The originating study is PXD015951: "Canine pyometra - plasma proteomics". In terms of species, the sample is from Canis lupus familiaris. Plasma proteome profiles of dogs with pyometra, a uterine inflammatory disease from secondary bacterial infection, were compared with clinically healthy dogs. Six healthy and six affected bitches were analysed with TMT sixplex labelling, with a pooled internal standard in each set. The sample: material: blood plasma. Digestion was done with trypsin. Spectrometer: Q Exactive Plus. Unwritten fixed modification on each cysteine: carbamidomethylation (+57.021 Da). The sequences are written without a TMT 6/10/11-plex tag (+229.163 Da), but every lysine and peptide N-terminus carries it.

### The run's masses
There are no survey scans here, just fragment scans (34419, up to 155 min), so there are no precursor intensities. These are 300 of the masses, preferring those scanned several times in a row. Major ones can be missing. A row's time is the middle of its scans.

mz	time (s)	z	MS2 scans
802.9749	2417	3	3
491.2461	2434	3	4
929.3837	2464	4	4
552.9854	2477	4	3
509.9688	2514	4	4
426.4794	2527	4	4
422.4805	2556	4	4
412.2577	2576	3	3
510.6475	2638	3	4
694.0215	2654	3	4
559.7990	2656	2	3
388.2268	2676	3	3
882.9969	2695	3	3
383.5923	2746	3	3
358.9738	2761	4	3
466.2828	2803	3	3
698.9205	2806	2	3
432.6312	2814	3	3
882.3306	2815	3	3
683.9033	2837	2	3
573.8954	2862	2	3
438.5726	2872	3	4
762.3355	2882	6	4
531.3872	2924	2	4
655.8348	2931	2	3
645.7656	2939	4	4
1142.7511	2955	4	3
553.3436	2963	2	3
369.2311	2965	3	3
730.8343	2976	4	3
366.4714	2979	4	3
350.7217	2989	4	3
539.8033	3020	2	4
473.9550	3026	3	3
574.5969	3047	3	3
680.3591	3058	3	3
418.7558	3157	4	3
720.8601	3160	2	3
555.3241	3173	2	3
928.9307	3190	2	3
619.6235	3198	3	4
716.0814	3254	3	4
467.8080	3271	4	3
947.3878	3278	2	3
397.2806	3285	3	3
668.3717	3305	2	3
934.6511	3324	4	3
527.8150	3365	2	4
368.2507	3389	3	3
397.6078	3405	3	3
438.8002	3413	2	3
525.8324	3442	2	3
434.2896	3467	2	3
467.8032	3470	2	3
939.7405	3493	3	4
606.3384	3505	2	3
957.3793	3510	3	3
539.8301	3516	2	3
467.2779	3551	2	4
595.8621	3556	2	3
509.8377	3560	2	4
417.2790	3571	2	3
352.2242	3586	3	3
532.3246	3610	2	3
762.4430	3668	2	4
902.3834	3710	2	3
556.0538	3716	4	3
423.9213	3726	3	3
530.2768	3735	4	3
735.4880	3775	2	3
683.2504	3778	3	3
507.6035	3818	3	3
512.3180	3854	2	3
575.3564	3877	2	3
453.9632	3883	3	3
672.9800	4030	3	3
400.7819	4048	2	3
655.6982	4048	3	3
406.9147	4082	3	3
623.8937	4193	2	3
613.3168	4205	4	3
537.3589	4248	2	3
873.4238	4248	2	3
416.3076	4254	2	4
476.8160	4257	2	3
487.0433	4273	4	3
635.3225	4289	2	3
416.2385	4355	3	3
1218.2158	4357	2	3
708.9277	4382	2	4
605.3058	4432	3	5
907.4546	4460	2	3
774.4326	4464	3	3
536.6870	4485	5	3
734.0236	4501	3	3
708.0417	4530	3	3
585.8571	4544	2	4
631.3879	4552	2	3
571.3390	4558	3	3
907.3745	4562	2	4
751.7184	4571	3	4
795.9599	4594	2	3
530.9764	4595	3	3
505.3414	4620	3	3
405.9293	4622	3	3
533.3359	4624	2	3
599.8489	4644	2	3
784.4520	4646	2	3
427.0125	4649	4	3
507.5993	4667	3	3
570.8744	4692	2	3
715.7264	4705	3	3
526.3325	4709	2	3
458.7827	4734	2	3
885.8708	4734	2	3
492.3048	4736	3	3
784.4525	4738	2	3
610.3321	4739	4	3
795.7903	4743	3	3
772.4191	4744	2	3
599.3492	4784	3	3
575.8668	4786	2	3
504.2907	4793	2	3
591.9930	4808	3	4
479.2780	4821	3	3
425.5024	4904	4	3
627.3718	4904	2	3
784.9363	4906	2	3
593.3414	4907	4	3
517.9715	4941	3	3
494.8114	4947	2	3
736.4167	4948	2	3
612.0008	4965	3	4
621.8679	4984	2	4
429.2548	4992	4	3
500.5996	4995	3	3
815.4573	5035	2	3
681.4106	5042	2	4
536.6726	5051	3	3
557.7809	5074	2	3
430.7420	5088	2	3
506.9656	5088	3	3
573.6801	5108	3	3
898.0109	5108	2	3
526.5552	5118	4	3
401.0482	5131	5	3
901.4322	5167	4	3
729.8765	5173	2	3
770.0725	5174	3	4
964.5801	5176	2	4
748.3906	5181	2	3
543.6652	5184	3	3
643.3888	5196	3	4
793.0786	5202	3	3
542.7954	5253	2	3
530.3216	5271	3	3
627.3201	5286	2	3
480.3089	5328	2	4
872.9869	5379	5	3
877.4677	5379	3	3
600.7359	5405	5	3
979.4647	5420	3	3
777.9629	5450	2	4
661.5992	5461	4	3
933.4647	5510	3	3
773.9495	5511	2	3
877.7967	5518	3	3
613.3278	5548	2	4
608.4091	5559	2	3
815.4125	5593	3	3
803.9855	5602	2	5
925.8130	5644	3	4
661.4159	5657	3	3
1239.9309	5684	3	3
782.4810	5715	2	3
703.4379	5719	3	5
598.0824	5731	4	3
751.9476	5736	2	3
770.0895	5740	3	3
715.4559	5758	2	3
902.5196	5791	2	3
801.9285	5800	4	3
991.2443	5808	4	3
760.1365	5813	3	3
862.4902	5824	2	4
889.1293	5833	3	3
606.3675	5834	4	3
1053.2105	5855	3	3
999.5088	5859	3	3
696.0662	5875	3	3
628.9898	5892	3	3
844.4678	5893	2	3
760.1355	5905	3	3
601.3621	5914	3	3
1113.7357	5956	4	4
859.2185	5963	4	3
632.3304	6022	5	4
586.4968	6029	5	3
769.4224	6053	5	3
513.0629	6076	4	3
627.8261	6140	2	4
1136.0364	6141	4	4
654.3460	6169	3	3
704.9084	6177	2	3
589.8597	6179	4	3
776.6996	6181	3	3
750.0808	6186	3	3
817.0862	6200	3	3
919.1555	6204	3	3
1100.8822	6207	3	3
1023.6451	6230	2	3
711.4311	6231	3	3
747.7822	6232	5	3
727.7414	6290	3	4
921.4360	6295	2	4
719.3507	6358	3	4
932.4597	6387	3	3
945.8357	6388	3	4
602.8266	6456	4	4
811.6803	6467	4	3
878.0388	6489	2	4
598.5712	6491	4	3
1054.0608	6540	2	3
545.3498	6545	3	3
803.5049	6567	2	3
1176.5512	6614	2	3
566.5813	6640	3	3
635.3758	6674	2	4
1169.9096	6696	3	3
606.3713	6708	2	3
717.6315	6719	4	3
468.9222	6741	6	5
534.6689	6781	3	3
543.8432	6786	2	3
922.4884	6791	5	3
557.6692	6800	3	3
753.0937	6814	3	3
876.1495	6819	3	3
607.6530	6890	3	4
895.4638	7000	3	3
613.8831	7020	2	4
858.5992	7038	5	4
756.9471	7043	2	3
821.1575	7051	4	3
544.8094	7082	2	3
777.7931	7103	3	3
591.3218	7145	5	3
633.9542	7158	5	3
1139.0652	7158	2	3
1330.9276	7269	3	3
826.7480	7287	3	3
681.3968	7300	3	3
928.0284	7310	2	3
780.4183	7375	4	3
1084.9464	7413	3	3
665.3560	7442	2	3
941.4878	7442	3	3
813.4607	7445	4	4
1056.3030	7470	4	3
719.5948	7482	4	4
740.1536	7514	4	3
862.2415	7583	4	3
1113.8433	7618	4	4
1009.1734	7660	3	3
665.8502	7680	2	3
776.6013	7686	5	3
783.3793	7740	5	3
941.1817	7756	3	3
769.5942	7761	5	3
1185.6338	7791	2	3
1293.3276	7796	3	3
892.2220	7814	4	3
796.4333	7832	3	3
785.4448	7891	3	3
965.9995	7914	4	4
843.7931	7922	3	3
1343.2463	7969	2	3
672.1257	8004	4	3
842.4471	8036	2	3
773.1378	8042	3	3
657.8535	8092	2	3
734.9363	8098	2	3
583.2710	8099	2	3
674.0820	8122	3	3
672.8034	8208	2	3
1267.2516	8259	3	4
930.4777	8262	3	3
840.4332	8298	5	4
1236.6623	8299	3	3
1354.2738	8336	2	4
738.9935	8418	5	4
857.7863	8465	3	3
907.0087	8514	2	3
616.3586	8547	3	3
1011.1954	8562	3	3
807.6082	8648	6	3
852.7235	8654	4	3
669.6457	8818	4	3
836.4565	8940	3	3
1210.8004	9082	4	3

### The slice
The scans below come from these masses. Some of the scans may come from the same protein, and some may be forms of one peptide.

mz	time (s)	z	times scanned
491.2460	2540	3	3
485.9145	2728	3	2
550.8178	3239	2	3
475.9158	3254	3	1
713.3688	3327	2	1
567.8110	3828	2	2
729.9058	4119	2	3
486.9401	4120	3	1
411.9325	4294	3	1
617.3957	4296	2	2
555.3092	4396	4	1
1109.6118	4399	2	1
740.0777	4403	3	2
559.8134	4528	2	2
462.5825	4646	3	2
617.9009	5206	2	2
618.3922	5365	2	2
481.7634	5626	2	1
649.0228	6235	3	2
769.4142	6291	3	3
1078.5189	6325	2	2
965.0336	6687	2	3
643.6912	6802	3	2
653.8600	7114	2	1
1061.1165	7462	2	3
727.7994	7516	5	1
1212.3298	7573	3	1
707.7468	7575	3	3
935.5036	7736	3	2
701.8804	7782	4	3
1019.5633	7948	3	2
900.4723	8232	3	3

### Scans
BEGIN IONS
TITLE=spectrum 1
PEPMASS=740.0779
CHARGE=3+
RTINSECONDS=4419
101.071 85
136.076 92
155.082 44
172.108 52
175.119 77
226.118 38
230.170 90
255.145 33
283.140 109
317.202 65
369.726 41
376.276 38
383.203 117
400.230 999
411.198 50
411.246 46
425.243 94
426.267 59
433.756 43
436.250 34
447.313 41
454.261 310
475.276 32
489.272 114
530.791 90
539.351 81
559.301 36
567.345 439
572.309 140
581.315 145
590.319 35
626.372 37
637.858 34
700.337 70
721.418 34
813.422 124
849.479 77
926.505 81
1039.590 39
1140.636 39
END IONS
Call: SHLPGQQTTLIIQGDPGAR, probability 0.99
Marked peaks: [(101.07, "immonium Q"), (155.08, "int. PG"), (175.12, "y1"), (226.12, "int. PGA"), (230.17, "tag ion"), (283.14, "int. PGQ"), (317.20, "b1"), (383.20, "y4-NH3"), (400.23, "y4"), (411.20, "int. PGQQ"), (425.24, "b6++"), (426.27, "a2"), (436.25, "b2-H2O"), (454.26, "b2"), (489.27, "b7++"), (530.79, "b8-H2O++"), (539.35, "a3"), (567.35, "b3"), (581.32, "b9-H2O++"), (590.32, "b9++"), (637.86, "b10-H2O++"), (700.34, "y7"), (721.42, "b5"), (813.42, "y8"), (849.48, "b6"), (926.51, "y9"), (1039.59, "y10"), (1140.64, "y11")]

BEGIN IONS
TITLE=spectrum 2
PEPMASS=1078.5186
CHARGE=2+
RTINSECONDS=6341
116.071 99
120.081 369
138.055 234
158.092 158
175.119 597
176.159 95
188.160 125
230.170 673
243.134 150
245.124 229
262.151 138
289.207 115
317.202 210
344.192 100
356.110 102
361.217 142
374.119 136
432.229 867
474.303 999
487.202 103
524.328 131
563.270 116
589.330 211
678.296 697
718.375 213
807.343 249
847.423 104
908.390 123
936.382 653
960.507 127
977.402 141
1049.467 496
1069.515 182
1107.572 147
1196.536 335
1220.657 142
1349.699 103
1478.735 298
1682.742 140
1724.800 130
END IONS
Call: SDMDEELFLEEDIVSR, probability 0.99
Marked peaks: [(120.08, "immonium F"), (158.09, "y1-NH3"), (175.12, "y1"), (230.17, "tag ion"), (243.13, "int. EL"), (245.12, "y2-NH3"), (262.15, "y2"), (289.21, "a1"), (317.20, "b1"), (344.19, "y3-NH3"), (356.11, "int. DEE-H2O"), (361.22, "y3"), (374.12, "int. DEE"), (432.23, "b2"), (474.30, "y4"), (487.20, "int. DEEL"), (563.27, "b3"), (589.33, "y5"), (678.30, "b4"), (718.38, "y6"), (807.34, "b5"), (847.42, "y7"), (908.39, "a6"), (936.38, "b6"), (960.51, "y8"), (1049.47, "b7"), (1069.52, "precursor-H2O++"), (1107.57, "y9"), (1196.54, "b8"), (1220.66, "y10"), (1349.70, "y11"), (1478.74, "y12"), (1682.74, "b12"), (1724.80, "y14")]

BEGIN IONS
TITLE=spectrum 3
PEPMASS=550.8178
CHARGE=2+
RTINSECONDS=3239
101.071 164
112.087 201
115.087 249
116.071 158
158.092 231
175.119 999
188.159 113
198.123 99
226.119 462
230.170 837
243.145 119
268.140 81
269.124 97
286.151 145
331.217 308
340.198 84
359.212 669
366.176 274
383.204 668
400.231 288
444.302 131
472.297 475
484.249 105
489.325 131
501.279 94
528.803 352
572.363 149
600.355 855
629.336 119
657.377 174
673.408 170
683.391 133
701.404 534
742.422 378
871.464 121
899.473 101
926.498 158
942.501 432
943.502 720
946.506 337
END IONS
Call: ELQTPQR, probability 0.99
Marked peaks: [(101.07, "immonium Q"), (112.09, "immonium R-NH3"), (158.09, "y1-NH3"), (175.12, "y1"), (198.12, "int. PQ-CO"), (226.12, "int. PQ"), (230.17, "tag ion"), (286.15, "y2-NH3"), (331.22, "a1"), (359.21, "b1"), (383.20, "y3-NH3"), (400.23, "y3"), (444.30, "a2"), (472.30, "b2"), (484.25, "y4-NH3"), (501.28, "y4"), (572.36, "a3"), (600.36, "b3"), (629.34, "y5"), (673.41, "a4"), (683.39, "b4-H2O"), (701.40, "b4"), (742.42, "y6")]

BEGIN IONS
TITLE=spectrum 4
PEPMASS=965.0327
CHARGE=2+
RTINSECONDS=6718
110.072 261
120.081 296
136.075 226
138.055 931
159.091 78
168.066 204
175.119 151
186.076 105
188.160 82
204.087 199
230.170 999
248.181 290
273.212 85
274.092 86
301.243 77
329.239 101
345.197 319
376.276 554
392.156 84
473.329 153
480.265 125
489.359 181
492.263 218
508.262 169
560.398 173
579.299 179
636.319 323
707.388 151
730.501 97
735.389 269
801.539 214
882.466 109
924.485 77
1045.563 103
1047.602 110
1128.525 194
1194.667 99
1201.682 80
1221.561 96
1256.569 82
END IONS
Call: DYAGVFMDAGLALK, probability 0.99
Marked peaks: [(120.08, "immonium F"), (136.08, "immonium Y"), (230.17, "tag ion"), (345.20, "b1"), (376.28, "y1"), (480.27, "a2"), (489.36, "y2"), (508.26, "b2"), (560.40, "y3"), (579.30, "b3"), (636.32, "b4"), (707.39, "a5"), (730.50, "y5"), (735.39, "b5"), (801.54, "y6"), (882.47, "b6"), (1047.60, "y8"), (1128.53, "b8"), (1194.67, "y9"), (1256.57, "b10")]

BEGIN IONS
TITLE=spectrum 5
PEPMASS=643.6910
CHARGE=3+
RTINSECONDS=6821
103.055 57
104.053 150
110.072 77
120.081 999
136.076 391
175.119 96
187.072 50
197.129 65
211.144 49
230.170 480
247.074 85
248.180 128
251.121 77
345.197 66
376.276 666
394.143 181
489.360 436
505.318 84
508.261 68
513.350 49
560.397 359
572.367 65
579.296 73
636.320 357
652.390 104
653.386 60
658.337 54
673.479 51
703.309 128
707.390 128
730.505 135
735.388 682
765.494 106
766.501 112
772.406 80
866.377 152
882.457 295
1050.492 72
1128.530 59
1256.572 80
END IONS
The same neutral mass as scan 4, at another charge, but 2 min later. Recurring here: scan 4's b5, b6, b8, b10, y1, y2, y3 and y5.
Call: DYAGVFMDAGLALK, probability 0.99
Marked peaks: [(104.05, "immonium M"), (120.08, "immonium F"), (136.08, "immonium Y"), (187.07, "int. DA"), (230.17, "tag ion"), (247.07, "int. MD"), (345.20, "b1"), (376.28, "y1"), (394.14, "int. FMD"), (489.36, "y2"), (508.26, "b2"), (560.40, "y3"), (579.30, "b3"), (636.32, "b4"), (673.48, "y4"), (707.39, "a5"), (730.51, "y5"), (735.39, "b5"), (882.46, "b6"), (1128.53, "b8"), (1256.57, "b10")]
Further peaks fit a co-eluting peptide: NDDEYLALIFEK, 3+, precursor 643.35. Ions: y2 505.32, y3 652.39, b4 703.31, b5 866.38, b7 1050.49

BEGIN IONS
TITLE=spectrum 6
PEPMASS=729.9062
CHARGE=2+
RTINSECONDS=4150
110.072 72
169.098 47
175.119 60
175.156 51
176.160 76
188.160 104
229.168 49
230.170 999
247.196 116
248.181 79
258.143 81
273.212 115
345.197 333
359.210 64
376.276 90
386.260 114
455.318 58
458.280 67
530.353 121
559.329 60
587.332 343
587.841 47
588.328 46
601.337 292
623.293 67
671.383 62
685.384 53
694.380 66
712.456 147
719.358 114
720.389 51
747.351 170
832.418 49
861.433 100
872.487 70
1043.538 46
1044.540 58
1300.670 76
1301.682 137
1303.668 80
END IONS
Call: DLECPKPAA, probability 0.99
Marked peaks: [(230.17, "tag ion"), (258.14, "y3"), (345.20, "b1"), (458.28, "b2"), (559.33, "a3"), (587.33, "b3"), (601.34, "b6++"), (685.38, "b8++"), (712.46, "y5"), (719.36, "a4"), (747.35, "b4"), (872.49, "y6")]

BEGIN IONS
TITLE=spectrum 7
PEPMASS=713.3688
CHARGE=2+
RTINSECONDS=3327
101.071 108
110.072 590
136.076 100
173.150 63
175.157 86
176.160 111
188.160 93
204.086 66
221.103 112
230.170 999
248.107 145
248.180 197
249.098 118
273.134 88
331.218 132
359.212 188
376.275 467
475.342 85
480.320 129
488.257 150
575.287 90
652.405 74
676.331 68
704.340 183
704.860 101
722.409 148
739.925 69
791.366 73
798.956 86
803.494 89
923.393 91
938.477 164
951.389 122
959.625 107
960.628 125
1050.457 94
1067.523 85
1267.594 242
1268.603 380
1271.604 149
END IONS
Call: EESESCVK, probability 0.99
Marked peaks: [(230.17, "tag ion"), (331.22, "a1"), (359.21, "b1"), (376.28, "y1"), (475.34, "y2"), (488.26, "b2"), (575.29, "b3"), (676.33, "a4"), (704.34, "b4"), (704.86, "precursor-NH3++"), (722.41, "y4"), (791.37, "b5"), (923.39, "a6"), (938.48, "y6"), (951.39, "b6"), (1050.46, "b7"), (1067.52, "y7")]

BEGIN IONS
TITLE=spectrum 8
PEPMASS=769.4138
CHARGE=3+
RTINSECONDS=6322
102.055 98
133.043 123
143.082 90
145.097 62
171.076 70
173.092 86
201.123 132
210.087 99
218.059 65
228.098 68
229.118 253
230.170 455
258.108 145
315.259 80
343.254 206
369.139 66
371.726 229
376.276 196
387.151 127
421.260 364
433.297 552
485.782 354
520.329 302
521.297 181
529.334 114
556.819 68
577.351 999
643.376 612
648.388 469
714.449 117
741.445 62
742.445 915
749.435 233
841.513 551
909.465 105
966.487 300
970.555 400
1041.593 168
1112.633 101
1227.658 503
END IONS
Call: IWNVVEAADIGCTAGSGK, probability 0.99
Marked peaks: [(102.06, "immonium E"), (133.04, "immonium C(cam)"), (143.08, "int. AA"), (145.10, "int. TA-CO"), (173.09, "int. TA"), (201.12, "int. VE-CO"), (218.06, "int. GC"), (229.12, "int. VE"), (230.17, "tag ion"), (258.11, "int. AAD"), (315.26, "a1"), (343.25, "b1"), (376.28, "y1"), (387.15, "int. EAAD"), (433.30, "y2"), (520.33, "y3"), (529.33, "b2"), (577.35, "y4"), (643.38, "b3"), (648.39, "y5"), (714.45, "a4"), (742.45, "b4"), (749.44, "y6"), (841.51, "b5"), (909.47, "y7"), (966.49, "y8"), (970.56, "b6"), (1041.59, "b7"), (1112.63, "b8"), (1227.66, "b9")]

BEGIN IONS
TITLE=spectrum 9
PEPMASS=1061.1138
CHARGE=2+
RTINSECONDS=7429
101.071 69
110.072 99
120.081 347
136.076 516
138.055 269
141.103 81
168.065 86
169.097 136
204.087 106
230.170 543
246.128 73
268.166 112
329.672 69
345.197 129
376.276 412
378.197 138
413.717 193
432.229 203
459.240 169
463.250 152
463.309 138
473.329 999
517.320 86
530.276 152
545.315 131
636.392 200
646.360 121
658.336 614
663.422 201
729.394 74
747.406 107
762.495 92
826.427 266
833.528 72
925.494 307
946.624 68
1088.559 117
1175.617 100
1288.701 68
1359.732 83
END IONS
Call: DSITTWEILAVSLSK, probability 0.99
Marked peaks: [(230.17, "tag ion"), (345.20, "b1"), (376.28, "y1"), (432.23, "b2"), (463.31, "y2"), (517.32, "a3"), (545.32, "b3"), (646.36, "b4"), (663.42, "y4"), (729.39, "b5-H2O"), (747.41, "b5"), (762.50, "y5"), (833.53, "y6"), (946.62, "y7"), (1175.62, "b8"), (1288.70, "b9"), (1359.73, "b10")]

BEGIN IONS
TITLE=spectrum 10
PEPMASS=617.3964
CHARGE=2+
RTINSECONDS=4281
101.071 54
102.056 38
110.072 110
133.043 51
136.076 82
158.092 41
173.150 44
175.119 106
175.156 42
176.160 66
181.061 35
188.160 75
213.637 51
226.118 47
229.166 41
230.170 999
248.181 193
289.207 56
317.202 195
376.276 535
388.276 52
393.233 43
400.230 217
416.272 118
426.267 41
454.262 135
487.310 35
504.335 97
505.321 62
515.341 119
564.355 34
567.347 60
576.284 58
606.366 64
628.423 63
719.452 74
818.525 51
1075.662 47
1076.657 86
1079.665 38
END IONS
Call: SVVLTEK, probability 0.99
Marked peaks: [(102.06, "immonium E"), (230.17, "tag ion"), (289.21, "a1"), (317.20, "b1"), (376.28, "y1"), (388.28, "a2"), (416.27, "b2"), (487.31, "y2-H2O"), (505.32, "y2"), (515.34, "b3"), (606.37, "y3"), (628.42, "b4"), (719.45, "y4"), (818.53, "y5")]

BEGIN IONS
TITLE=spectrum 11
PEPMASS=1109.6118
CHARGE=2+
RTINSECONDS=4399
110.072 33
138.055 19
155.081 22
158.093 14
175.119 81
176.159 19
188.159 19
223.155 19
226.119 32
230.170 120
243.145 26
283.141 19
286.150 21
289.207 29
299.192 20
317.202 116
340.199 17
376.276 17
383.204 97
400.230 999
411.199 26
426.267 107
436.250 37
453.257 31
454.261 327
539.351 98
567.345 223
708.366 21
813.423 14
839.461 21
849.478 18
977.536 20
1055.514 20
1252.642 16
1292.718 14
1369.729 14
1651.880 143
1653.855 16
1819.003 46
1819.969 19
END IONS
Same neutral mass as scan 1, in a different charge state and at about the same time. Recurring here: scan 1's b1, b2, b3, b6, y1, y4 and y8.
Call: SHLPGQQTTLIIQGDPGAR, probability 0.99
Marked peaks: [(110.07, "immonium H"), (155.08, "int. PG"), (158.09, "y1-NH3"), (175.12, "y1"), (226.12, "int. PGA"), (230.17, "tag ion"), (283.14, "int. PGQ"), (286.15, "y3-NH3"), (289.21, "a1"), (317.20, "b1"), (383.20, "y4-NH3"), (400.23, "y4"), (411.20, "int. PGQQ"), (426.27, "a2"), (436.25, "b2-H2O"), (454.26, "b2"), (539.35, "a3"), (567.35, "b3"), (813.42, "y8"), (849.48, "b6"), (977.54, "b7"), (1292.72, "b10"), (1651.88, "y16"), (1819.00, "b15")]

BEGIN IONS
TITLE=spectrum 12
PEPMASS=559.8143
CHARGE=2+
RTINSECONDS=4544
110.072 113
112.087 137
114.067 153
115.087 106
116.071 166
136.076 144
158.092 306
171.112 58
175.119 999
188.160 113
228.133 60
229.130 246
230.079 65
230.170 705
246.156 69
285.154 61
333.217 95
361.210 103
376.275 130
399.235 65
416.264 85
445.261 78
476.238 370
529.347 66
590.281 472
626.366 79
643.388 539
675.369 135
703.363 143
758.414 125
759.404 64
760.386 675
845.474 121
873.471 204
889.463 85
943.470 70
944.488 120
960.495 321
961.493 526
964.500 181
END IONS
Call: MDNLGLAR, probability 0.99
Marked peaks: [(112.09, "immonium R-NH3"), (158.09, "y1-NH3"), (171.11, "int. LG"), (175.12, "y1"), (228.13, "int. NL"), (229.13, "y2-NH3"), (230.08, "int. DN"), (230.17, "tag ion"), (246.16, "y2"), (285.15, "int. NLG"), (333.22, "a1"), (361.21, "b1"), (399.24, "y4-NH3"), (416.26, "y4"), (476.24, "b2"), (529.35, "y5"), (590.28, "b3"), (626.37, "y6-NH3"), (643.39, "y6"), (675.37, "a4"), (703.36, "b4"), (758.41, "y7"), (760.39, "b5"), (845.47, "a6"), (873.47, "b6")]

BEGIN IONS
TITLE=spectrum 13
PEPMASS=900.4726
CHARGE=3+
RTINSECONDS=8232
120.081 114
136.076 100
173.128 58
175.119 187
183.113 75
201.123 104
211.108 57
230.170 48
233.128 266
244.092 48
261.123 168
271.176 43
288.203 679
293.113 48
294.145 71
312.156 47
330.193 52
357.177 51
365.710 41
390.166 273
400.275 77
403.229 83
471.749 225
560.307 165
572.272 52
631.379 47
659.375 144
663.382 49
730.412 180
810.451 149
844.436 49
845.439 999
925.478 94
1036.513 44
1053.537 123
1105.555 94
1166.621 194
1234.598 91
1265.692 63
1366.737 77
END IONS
Call: GICVADPYEVTVLQDFFIDLR, probability 0.99
Marked peaks: [(120.08, "immonium F"), (136.08, "immonium Y"), (173.13, "int. VT-CO"), (175.12, "y1"), (183.11, "int. VT-H2O"), (201.12, "int. VT"), (230.17, "tag ion"), (233.13, "int. PY-CO"), (244.09, "int. QD"), (261.12, "int. PY"), (271.18, "y2-NH3"), (288.20, "y2"), (293.11, "int. YE"), (357.18, "int. LQD"), (390.17, "int. PYE"), (400.28, "b2"), (403.23, "y3"), (560.31, "b3"), (631.38, "a4"), (659.38, "b4"), (663.38, "y5"), (730.41, "b5"), (810.45, "y6"), (845.44, "b6"), (925.48, "y7"), (1036.51, "y8-NH3"), (1053.54, "y8"), (1105.56, "b8"), (1166.62, "y9"), (1234.60, "b9"), (1265.69, "y10"), (1366.74, "y11")]

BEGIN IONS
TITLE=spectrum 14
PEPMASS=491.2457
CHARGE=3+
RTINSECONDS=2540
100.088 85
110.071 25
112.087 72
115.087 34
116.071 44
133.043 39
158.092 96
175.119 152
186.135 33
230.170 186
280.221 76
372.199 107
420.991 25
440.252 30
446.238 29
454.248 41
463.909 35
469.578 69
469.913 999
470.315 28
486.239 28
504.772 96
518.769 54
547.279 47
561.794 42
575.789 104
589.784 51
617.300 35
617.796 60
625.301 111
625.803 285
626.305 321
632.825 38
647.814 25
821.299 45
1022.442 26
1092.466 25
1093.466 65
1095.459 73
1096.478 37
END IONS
Call: KCCEGGM(+15.99)R, probability 0.90
Marked peaks: [(112.09, "immonium R-NH3"), (133.04, "immonium C(cam)"), (158.09, "y1-NH3"), (175.12, "y1"), (230.17, "tag ion"), (372.20, "y4-CH4SO"), (454.25, "b3++"), (469.91, "precursor-CH4SO+++"), (518.77, "b4++"), (547.28, "b5++"), (575.79, "b6++"), (821.30, "y7-CH4SO")]

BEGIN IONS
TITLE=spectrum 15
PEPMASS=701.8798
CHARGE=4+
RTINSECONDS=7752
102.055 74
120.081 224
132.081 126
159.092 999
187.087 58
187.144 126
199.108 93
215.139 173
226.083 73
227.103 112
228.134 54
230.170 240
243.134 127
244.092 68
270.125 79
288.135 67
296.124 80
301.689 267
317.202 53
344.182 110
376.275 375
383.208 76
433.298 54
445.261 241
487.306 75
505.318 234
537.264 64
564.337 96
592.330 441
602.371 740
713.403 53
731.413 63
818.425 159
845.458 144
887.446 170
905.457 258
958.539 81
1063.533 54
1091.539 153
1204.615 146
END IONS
Call: SQFPESWLWTIEILNEPEK, probability 0.99
Marked peaks: [(102.06, "immonium E"), (120.08, "immonium F"), (159.09, "immonium W"), (187.14, "int. TI-CO"), (199.11, "int. PE-CO"), (215.14, "int. TI"), (226.08, "int. NE-H2O"), (227.10, "int. PE"), (228.13, "int. LN"), (230.17, "tag ion"), (243.13, "int. IE"), (244.09, "int. NE"), (270.13, "int. WT-H2O"), (288.14, "int. WT"), (301.69, "y3++"), (317.20, "b1"), (344.18, "int. TIE"), (376.28, "y1"), (445.26, "b2"), (487.31, "y2-H2O"), (505.32, "y2"), (564.34, "a3"), (592.33, "b3"), (602.37, "y3"), (713.40, "y4-H2O"), (731.41, "y4"), (818.43, "b5"), (845.46, "y5"), (887.45, "b6-H2O"), (905.46, "b6"), (958.54, "y6"), (1091.54, "b7"), (1204.62, "b8")]

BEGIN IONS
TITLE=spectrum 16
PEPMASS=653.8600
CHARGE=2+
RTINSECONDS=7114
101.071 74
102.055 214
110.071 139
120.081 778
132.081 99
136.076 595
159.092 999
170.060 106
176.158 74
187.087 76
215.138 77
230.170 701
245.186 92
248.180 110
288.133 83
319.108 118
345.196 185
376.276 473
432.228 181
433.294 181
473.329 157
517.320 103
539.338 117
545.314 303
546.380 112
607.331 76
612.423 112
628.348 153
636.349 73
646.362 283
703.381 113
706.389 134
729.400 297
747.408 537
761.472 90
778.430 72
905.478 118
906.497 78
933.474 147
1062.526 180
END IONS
Compared with scan 9, the neutral mass is about 814.51 Da lighter. Recurring here: scan 9's b1, b2, b3, b4 and b5.
Call: DSITTWEIL, probability 0.99
Marked peaks: [(102.06, "immonium E"), (159.09, "immonium W"), (215.14, "int. IT"), (230.17, "tag ion"), (245.19, "y2"), (288.13, "int. TW"), (345.20, "b1"), (432.23, "b2"), (517.32, "a3"), (545.31, "b3"), (628.35, "b4-H2O"), (646.36, "b4"), (729.40, "b5-H2O"), (747.41, "b5"), (933.47, "b6"), (1062.53, "b7")]

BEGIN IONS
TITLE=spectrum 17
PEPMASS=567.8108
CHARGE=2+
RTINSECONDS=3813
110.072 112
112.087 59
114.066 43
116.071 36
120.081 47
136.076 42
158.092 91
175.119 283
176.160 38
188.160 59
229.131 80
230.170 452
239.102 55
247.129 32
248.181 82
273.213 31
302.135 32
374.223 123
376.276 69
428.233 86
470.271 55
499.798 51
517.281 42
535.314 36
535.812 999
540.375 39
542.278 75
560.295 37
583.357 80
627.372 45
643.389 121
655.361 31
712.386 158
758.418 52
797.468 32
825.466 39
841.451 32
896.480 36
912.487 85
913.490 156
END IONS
Relative to scan 12, the neutral mass is about 15.99 Da heavier. The peaks in common include that scan's y1, y6 and y7.
Call: M(+15.99)DNLGLAR, probability 0.90
Marked peaks: [(112.09, "immonium R-NH3"), (158.09, "y1-NH3"), (175.12, "y1"), (229.13, "y2-NH3"), (230.17, "tag ion"), (428.23, "b2-CH4SO"), (535.81, "precursor-CH4SO++"), (542.28, "b3-CH4SO"), (643.39, "y6"), (655.36, "b4-CH4SO"), (712.39, "b5-CH4SO"), (758.42, "y7"), (825.47, "b6-CH4SO")]

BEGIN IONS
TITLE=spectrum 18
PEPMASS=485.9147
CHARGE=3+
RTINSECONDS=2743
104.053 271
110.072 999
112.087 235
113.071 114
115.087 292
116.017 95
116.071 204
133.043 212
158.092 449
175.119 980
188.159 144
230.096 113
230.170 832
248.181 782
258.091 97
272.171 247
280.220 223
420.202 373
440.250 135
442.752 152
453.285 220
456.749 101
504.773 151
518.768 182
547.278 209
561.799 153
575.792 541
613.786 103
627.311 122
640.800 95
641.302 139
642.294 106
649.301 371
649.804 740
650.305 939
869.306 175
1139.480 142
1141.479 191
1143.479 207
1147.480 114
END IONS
Compared with scan 14, the neutral mass is about 15.99 Da lighter. Recurring here: that scan's b4++, b5++, b6++ and y1.
Call: KCCEGGMR, probability 0.99
Marked peaks: [(104.05, "immonium M"), (112.09, "immonium R-NH3"), (133.04, "immonium C(cam)"), (158.09, "y1-NH3"), (175.12, "y1"), (230.17, "tag ion"), (420.20, "y4"), (518.77, "b4++"), (547.28, "b5++"), (575.79, "b6++"), (869.31, "y7")]

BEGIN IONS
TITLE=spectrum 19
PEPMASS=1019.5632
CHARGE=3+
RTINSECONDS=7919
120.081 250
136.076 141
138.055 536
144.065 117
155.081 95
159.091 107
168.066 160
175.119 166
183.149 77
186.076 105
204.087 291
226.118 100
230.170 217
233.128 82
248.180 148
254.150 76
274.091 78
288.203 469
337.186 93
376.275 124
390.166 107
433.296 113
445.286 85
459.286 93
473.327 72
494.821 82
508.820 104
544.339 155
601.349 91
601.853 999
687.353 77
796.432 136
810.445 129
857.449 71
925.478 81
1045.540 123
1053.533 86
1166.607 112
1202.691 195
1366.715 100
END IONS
Against scan 13, this peptide measures about 357.27 Da heavier. Recurring here: scan 13's y1, y2, y6, y7 and y8. Shifted by that mass: scan 13's b6 to 1202.69 (b7 here).
Call: KGICVADPYEVTVLQDFFIDLR, probability 0.99
Marked peaks: [(120.08, "immonium F"), (136.08, "immonium Y"), (175.12, "y1"), (230.17, "tag ion"), (288.20, "y2"), (390.17, "int. PYE"), (459.29, "b4++"), (508.82, "b5++"), (544.34, "b6++"), (601.85, "b7++"), (796.43, "b10++"), (810.45, "y6"), (925.48, "y7"), (1053.53, "y8"), (1202.69, "b7")]

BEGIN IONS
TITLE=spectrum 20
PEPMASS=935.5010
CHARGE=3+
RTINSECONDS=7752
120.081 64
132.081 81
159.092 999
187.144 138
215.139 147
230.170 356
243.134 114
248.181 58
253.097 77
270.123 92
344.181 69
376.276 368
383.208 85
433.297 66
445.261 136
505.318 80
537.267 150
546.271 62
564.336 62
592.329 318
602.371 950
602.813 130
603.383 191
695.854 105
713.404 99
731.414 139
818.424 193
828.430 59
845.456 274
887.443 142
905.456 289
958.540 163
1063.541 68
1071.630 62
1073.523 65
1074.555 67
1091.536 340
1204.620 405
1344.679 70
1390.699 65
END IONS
The same neutral mass as scan 15, at another charge and at about the same time. Shared peaks include scan 15's b7, b8, y1, y2, y3, y4, y5 and y6.
Call: SQFPESWLWTIEILNEPEK, probability 0.99
Marked peaks: [(120.08, "immonium F"), (159.09, "immonium W"), (187.14, "int. TI-CO"), (215.14, "int. TI"), (230.17, "tag ion"), (243.13, "int. IE"), (344.18, "int. TIE"), (376.28, "y1"), (445.26, "b2"), (505.32, "y2"), (564.34, "a3"), (592.33, "b3"), (602.37, "y3"), (713.40, "y4-H2O"), (731.41, "y4"), (818.42, "b5"), (828.43, "y5-NH3"), (845.46, "y5"), (887.44, "b6-H2O"), (905.46, "b6"), (958.54, "y6"), (1063.54, "a7"), (1071.63, "y7"), (1073.52, "b7-H2O"), (1091.54, "b7"), (1204.62, "b8"), (1390.70, "b9")]

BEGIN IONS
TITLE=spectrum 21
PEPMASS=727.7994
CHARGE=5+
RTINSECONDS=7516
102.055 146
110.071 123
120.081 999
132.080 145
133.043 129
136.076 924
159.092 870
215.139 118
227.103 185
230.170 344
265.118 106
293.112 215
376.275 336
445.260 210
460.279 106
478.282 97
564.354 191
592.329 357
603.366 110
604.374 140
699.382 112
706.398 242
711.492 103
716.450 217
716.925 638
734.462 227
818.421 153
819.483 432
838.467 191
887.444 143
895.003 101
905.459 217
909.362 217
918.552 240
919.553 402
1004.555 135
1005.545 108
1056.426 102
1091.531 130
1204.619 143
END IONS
Compared with scan 15, the neutral mass is about 830.47 Da heavier. Recurring here: scan 15's b2, b3, b5, b6, b7, b8 and y1. Shifted by that mass, divided by the ion's charge: scan 15's y3++ to 716.93 (y9++ here).
Call: SQFPESWLWTIEILNEPEKN(+0.98)GISTK, probability 0.95
Marked peaks: [(102.06, "immonium E"), (120.08, "immonium F"), (159.09, "immonium W"), (215.14, "int. TI"), (227.10, "int. PE"), (230.17, "tag ion"), (376.28, "y1"), (445.26, "b2"), (478.28, "y9+++"), (564.35, "y3"), (592.33, "b3"), (699.38, "int. PEKN(+0.98)"), (716.45, "y5-H2O"), (716.93, "y9++"), (734.46, "y5"), (818.42, "b5"), (838.47, "y11++"), (887.44, "b6-H2O"), (895.00, "y12++"), (905.46, "b6"), (1091.53, "b7"), (1204.62, "b8")]

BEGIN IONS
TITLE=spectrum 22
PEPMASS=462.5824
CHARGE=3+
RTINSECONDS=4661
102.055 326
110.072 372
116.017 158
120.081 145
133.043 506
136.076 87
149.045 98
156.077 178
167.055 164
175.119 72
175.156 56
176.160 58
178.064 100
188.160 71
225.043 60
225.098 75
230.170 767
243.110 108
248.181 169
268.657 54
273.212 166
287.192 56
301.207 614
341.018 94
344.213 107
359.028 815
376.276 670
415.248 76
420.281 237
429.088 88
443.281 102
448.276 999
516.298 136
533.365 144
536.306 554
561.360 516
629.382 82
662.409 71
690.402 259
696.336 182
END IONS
Call: AFLECCK, probability 0.99
Marked peaks: [(102.06, "immonium E"), (120.08, "immonium F"), (133.04, "immonium C(cam)"), (230.17, "tag ion"), (268.66, "y2++"), (273.21, "a1"), (301.21, "b1"), (376.28, "y1"), (420.28, "a2"), (448.28, "b2"), (533.37, "a3"), (536.31, "y2"), (561.36, "b3"), (662.41, "a4"), (690.40, "b4"), (696.34, "y3")]

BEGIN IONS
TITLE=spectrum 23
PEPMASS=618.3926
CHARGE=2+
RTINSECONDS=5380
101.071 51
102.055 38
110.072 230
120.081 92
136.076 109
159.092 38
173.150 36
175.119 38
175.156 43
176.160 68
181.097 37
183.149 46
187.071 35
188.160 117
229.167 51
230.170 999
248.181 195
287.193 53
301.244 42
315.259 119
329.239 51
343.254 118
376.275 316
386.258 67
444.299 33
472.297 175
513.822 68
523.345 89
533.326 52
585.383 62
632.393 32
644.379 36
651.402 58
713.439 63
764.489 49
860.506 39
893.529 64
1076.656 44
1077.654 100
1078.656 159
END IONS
Call: GVFVLN(+0.98)K, probability 0.95
Marked peaks: [(120.08, "immonium F"), (230.17, "tag ion"), (287.19, "b1"), (376.28, "y1"), (386.26, "b2"), (533.33, "b3"), (632.39, "b4"), (860.51, "b6")]

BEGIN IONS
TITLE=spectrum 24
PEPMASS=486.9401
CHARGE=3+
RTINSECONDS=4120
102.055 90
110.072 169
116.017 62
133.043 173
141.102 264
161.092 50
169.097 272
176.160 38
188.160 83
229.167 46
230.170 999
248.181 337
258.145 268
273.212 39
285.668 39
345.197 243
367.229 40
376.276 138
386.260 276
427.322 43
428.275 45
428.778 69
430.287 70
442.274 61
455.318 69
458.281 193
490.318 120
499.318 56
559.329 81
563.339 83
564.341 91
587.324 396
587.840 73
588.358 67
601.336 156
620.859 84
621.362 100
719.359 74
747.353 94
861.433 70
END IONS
Same neutral mass as scan 6, at another charge. Recurring here: scan 6's b1, b2, b3, b4, b6++ and y3.
Call: DLECPKPAA, probability 0.99
Marked peaks: [(102.06, "immonium E"), (133.04, "immonium C(cam)"), (161.09, "y2"), (230.17, "tag ion"), (258.15, "y3"), (345.20, "b1"), (430.29, "a2"), (458.28, "b2"), (559.33, "a3"), (587.32, "b3"), (601.34, "b6++"), (719.36, "a4"), (747.35, "b4")]

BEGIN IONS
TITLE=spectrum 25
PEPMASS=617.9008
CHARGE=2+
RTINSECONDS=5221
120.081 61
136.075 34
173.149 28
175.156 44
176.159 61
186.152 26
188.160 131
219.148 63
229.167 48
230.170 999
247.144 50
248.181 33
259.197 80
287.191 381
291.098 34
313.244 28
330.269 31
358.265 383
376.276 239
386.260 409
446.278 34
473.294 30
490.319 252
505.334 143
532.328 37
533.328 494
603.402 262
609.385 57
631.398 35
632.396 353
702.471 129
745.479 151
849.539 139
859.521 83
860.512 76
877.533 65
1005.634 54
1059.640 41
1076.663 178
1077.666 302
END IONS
Compared with scan 23, this peptide measures about 0.98 Da lighter. The peaks in common include scan 23's b1, b2, b3, b4 and y1. Shifted by that mass: scan 23's b6 to 859.52.
Call: GVFVLNK, probability 0.99
Marked peaks: [(120.08, "immonium F"), (219.15, "int. VF-CO"), (230.17, "tag ion"), (247.14, "int. VF"), (259.20, "a1"), (287.19, "b1"), (358.27, "a2"), (376.28, "y1"), (386.26, "b2"), (473.29, "y2-NH3"), (490.32, "y2"), (505.33, "a3"), (533.33, "b3"), (603.40, "y3"), (609.39, "precursor-NH3++"), (632.40, "b4"), (702.47, "y4"), (745.48, "b5"), (849.54, "y5"), (859.52, "b6")]

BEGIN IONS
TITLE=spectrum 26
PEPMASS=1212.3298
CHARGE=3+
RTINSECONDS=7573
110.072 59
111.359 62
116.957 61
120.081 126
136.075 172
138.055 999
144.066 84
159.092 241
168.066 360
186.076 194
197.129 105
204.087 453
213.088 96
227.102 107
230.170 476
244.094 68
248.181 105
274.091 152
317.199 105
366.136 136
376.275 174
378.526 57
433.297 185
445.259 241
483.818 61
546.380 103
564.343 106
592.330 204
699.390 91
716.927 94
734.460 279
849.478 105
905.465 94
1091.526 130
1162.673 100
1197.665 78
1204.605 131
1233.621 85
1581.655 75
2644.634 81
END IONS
Same neutral mass as scan 21, in a different charge state. Shared peaks include scan 21's b2, b3, b6, b7, b8, y1, y5 and y9++.
Call: SQFPESWLWTIEILNEPEKN(+0.98)GISTK, probability 0.90
Marked peaks: [(120.08, "immonium F"), (159.09, "immonium W"), (230.17, "tag ion"), (317.20, "b1"), (376.28, "y1"), (445.26, "b2"), (564.34, "a3"), (592.33, "b3"), (699.39, "int. PEKN(+0.98)"), (716.93, "y9++"), (734.46, "y5"), (849.48, "y6"), (905.47, "b6"), (1091.53, "b7"), (1204.61, "b8")]

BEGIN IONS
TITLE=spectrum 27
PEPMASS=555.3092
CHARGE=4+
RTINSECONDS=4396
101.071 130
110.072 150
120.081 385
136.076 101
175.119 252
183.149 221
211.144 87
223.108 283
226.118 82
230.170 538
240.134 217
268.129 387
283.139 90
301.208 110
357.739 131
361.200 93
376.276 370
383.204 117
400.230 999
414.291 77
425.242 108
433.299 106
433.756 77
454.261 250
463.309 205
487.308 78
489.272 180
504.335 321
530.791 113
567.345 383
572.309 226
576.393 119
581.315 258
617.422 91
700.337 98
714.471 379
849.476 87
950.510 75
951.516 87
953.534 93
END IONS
Same neutral mass as scan 11, at another charge and at about the same time. The peaks in common include that scan's b2, b3, b6, y1 and y4.
Call: SHLPGQQTTLIIQGDPGAR, probability 0.90
Marked peaks: [(101.07, "immonium Q"), (110.07, "immonium H"), (175.12, "y1"), (226.12, "int. PGA"), (230.17, "tag ion"), (283.14, "int. PGQ"), (383.20, "y4-NH3"), (400.23, "y4"), (425.24, "b6++"), (454.26, "b2"), (489.27, "b7++"), (530.79, "b8-H2O++"), (567.35, "b3"), (581.32, "b9-H2O++"), (700.34, "y7"), (849.48, "b6"), (951.52, "y18++")]

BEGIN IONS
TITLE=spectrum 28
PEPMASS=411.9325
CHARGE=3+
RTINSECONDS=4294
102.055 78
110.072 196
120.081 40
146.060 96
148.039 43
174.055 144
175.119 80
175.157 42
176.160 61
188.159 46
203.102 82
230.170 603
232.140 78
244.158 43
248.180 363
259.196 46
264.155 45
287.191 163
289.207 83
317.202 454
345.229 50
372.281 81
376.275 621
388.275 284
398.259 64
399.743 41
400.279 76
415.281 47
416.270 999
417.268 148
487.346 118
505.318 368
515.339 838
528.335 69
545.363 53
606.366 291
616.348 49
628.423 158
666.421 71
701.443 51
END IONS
The same neutral mass as scan 10, in a different charge state and at about the same time. Recurring here: scan 10's b1, b2, b3, b4, y1, y2 and y3.
Call: SVVLTEK, probability 0.98
Marked peaks: [(102.06, "immonium E"), (230.17, "tag ion"), (244.16, "y2-H2O++"), (289.21, "a1"), (317.20, "b1"), (376.28, "y1"), (388.28, "a2"), (398.26, "b2-H2O"), (416.27, "b2"), (487.35, "a3"), (505.32, "y2"), (515.34, "b3"), (606.37, "y3"), (628.42, "b4"), (701.44, "y4-H2O")]

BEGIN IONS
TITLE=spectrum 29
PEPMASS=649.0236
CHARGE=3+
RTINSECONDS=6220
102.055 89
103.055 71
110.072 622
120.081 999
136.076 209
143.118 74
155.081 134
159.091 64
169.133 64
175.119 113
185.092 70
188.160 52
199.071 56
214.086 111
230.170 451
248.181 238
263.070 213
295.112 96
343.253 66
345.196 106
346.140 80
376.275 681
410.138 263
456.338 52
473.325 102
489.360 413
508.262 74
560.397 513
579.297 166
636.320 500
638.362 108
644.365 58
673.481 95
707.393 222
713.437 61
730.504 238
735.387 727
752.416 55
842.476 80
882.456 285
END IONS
Relative to scan 5, this peptide measures about 16.00 Da heavier. Recurring here: scan 5's b4, b5, b6, y1, y2, y3, y4 and y5.
Call: DYAGVFM(+15.99)DAGLALK, probability 0.99
Marked peaks: [(120.08, "immonium F"), (136.08, "immonium Y"), (230.17, "tag ion"), (263.07, "int. M(+15.99)D"), (295.11, "int. FM(+15.99)"), (345.20, "b1"), (376.28, "y1"), (410.14, "int. FM(+15.99)D"), (489.36, "y2"), (508.26, "b2"), (560.40, "y3"), (579.30, "b3"), (636.32, "b4"), (673.48, "y4"), (707.39, "a5"), (730.50, "y5"), (735.39, "b5"), (882.46, "b6")]

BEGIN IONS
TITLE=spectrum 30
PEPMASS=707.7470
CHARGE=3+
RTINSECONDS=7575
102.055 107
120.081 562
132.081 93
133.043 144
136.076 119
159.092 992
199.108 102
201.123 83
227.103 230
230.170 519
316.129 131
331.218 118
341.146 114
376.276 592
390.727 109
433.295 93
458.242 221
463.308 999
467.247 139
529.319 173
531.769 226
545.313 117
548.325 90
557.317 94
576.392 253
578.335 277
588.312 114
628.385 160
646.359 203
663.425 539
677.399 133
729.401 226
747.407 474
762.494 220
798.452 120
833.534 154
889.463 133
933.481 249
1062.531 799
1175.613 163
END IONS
Same neutral mass as scan 9, in a different charge state, but 2 min later. The peaks in common include scan 9's b4, b5, b8, y1, y2, y4, y5 and y6.
Call: DSITTWEILAVSLSK, probability 0.99
Marked peaks: [(102.06, "immonium E"), (159.09, "immonium W"), (201.12, "int. SI"), (230.17, "tag ion"), (316.13, "int. WE"), (376.28, "y1"), (463.31, "y2"), (545.31, "b3"), (576.39, "y3"), (646.36, "b4"), (663.43, "y4"), (729.40, "b5-H2O"), (747.41, "b5"), (762.49, "y5"), (833.53, "y6"), (933.48, "b6"), (1062.53, "b7"), (1175.61, "b8")]

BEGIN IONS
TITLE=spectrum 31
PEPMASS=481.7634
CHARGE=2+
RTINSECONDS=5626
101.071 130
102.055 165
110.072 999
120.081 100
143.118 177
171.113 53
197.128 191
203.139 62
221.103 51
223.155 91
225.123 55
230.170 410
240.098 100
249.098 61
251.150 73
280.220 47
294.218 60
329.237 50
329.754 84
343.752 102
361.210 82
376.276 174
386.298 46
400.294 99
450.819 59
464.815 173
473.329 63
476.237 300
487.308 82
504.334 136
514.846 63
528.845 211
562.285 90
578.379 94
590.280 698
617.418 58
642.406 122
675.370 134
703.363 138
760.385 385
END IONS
Compared with scan 12, the neutral mass is about 156.10 Da lighter. Recurring here: that scan's b1, b2, b3, b4 and b5.
Call: MDNLGLA, probability 0.95
Marked peaks: [(203.14, "y2"), (230.17, "tag ion"), (361.21, "b1"), (476.24, "b2"), (562.29, "a3"), (590.28, "b3"), (675.37, "a4"), (703.36, "b4"), (760.39, "b5")]

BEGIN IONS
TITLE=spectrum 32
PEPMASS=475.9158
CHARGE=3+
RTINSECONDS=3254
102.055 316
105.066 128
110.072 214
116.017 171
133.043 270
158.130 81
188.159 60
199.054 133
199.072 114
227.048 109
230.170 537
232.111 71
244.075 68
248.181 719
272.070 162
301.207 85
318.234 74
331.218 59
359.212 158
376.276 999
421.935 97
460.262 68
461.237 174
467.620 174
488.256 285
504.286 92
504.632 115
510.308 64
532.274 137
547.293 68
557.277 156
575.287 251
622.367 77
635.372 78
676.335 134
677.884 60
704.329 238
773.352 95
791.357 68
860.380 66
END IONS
The same neutral mass as scan 7, at another charge. The peaks in common include scan 7's b1, b2, b3, b4, b5 and y1.
Call: EESESCVK, probability 0.99
Marked peaks: [(102.06, "immonium E"), (133.04, "immonium C(cam)"), (230.17, "tag ion"), (331.22, "a1"), (359.21, "b1"), (376.28, "y1"), (460.26, "a2"), (488.26, "b2"), (547.29, "a3"), (557.28, "b3-H2O"), (575.29, "b3"), (635.37, "y3"), (676.34, "a4"), (704.33, "b4"), (773.35, "b5-H2O"), (791.36, "b5")]

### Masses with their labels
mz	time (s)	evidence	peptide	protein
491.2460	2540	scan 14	KCCEGGM(+15.99)R	Complement C3 (A0A8C0NYP3)
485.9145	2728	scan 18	KCCEGGMR	Complement C3 (A0A8C0NYP3)
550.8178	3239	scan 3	ELQTPQR	Complement C3 (A0A8C0NYP3)
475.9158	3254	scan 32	EESESCVK	Complement C3 (A0A8C0NYP3)
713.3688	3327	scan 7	EESESCVK	Complement C3 (A0A8C0NYP3)
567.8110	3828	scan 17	M(+15.99)DNLGLAR	Complement C3 (A0A8C0NYP3)
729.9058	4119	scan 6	DLECPKPAA	Complement C3 (A0A8C0NYP3)
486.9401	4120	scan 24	DLECPKPAA	Complement C3 (A0A8C0NYP3)
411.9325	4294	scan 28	SVVLTEK	Complement C3 (A0A8C0NYP3)
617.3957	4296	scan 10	SVVLTEK	Complement C3 (A0A8C0NYP3)
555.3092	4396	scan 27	SHLPGQQTTLIIQGDPGAR	Complement C3 (A0A8C0NYP3)
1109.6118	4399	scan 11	SHLPGQQTTLIIQGDPGAR	Complement C3 (A0A8C0NYP3)
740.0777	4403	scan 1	SHLPGQQTTLIIQGDPGAR	Complement C3 (A0A8C0NYP3)
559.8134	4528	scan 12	MDNLGLAR	Complement C3 (A0A8C0NYP3)
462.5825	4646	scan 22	AFLECCK	Complement C3 (A0A8C0NYP3)
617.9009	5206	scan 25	GVFVLNK	Complement C3 (A0A8C0NYP3)
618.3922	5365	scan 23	GVFVLN(+0.98)K	Complement C3 (A0A8C0NYP3)
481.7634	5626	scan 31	MDNLGLA	Complement C3 (A0A8C0NYP3)
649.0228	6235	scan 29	DYAGVFM(+15.99)DAGLALK	Complement C3 (A0A8C0NYP3)
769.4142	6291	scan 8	IWNVVEAADIGCTAGSGK	Complement C3 (A0A8C0NYP3)
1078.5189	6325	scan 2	SDMDEELFLEEDIVSR	Complement C3 (A0A8C0NYP3)
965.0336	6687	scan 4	DYAGVFMDAGLALK	Complement C3 (A0A8C0NYP3)
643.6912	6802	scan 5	DYAGVFMDAGLALK	Complement C3 (A0A8C0NYP3)
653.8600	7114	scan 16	DSITTWEIL	Complement C3 (A0A8C0NYP3)
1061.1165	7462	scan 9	DSITTWEILAVSLSK	Complement C3 (A0A8C0NYP3)
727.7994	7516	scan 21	SQFPESWLWTIEILNEPEKN(+0.98)GISTK	Complement C3 (A0A8C0NYP3)
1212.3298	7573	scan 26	SQFPESWLWTIEILNEPEKN(+0.98)GISTK	Complement C3 (A0A8C0NYP3)
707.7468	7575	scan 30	DSITTWEILAVSLSK	Complement C3 (A0A8C0NYP3)
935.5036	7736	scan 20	SQFPESWLWTIEILNEPEK	Complement C3 (A0A8C0NYP3)
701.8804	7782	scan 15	SQFPESWLWTIEILNEPEK	Complement C3 (A0A8C0NYP3)
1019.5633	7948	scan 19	KGICVADPYEVTVLQDFFIDLR	Complement C3 (A0A8C0NYP3)
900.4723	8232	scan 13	GICVADPYEVTVLQDFFIDLR	Complement C3 (A0A8C0NYP3)

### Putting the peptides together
- Scans 1, 2, 3, 4, 5, 6, 7, 8, 9, 10, 11, 12, 13, 14, 15, 16, 17, 18, 19, 20, 21, 22, 23, 24, 25, 26, 27, 28, 29, 30, 31 and 32: 19 peptides of Complement C3 (C3, A0A8C0NYP3). These scans cover residues 622-640, 649-655, 664-695, 699-705, 707-715, 720-726, 740-747, 765-779, 791-839, 847-861 and 863-884 of its 1713 residues.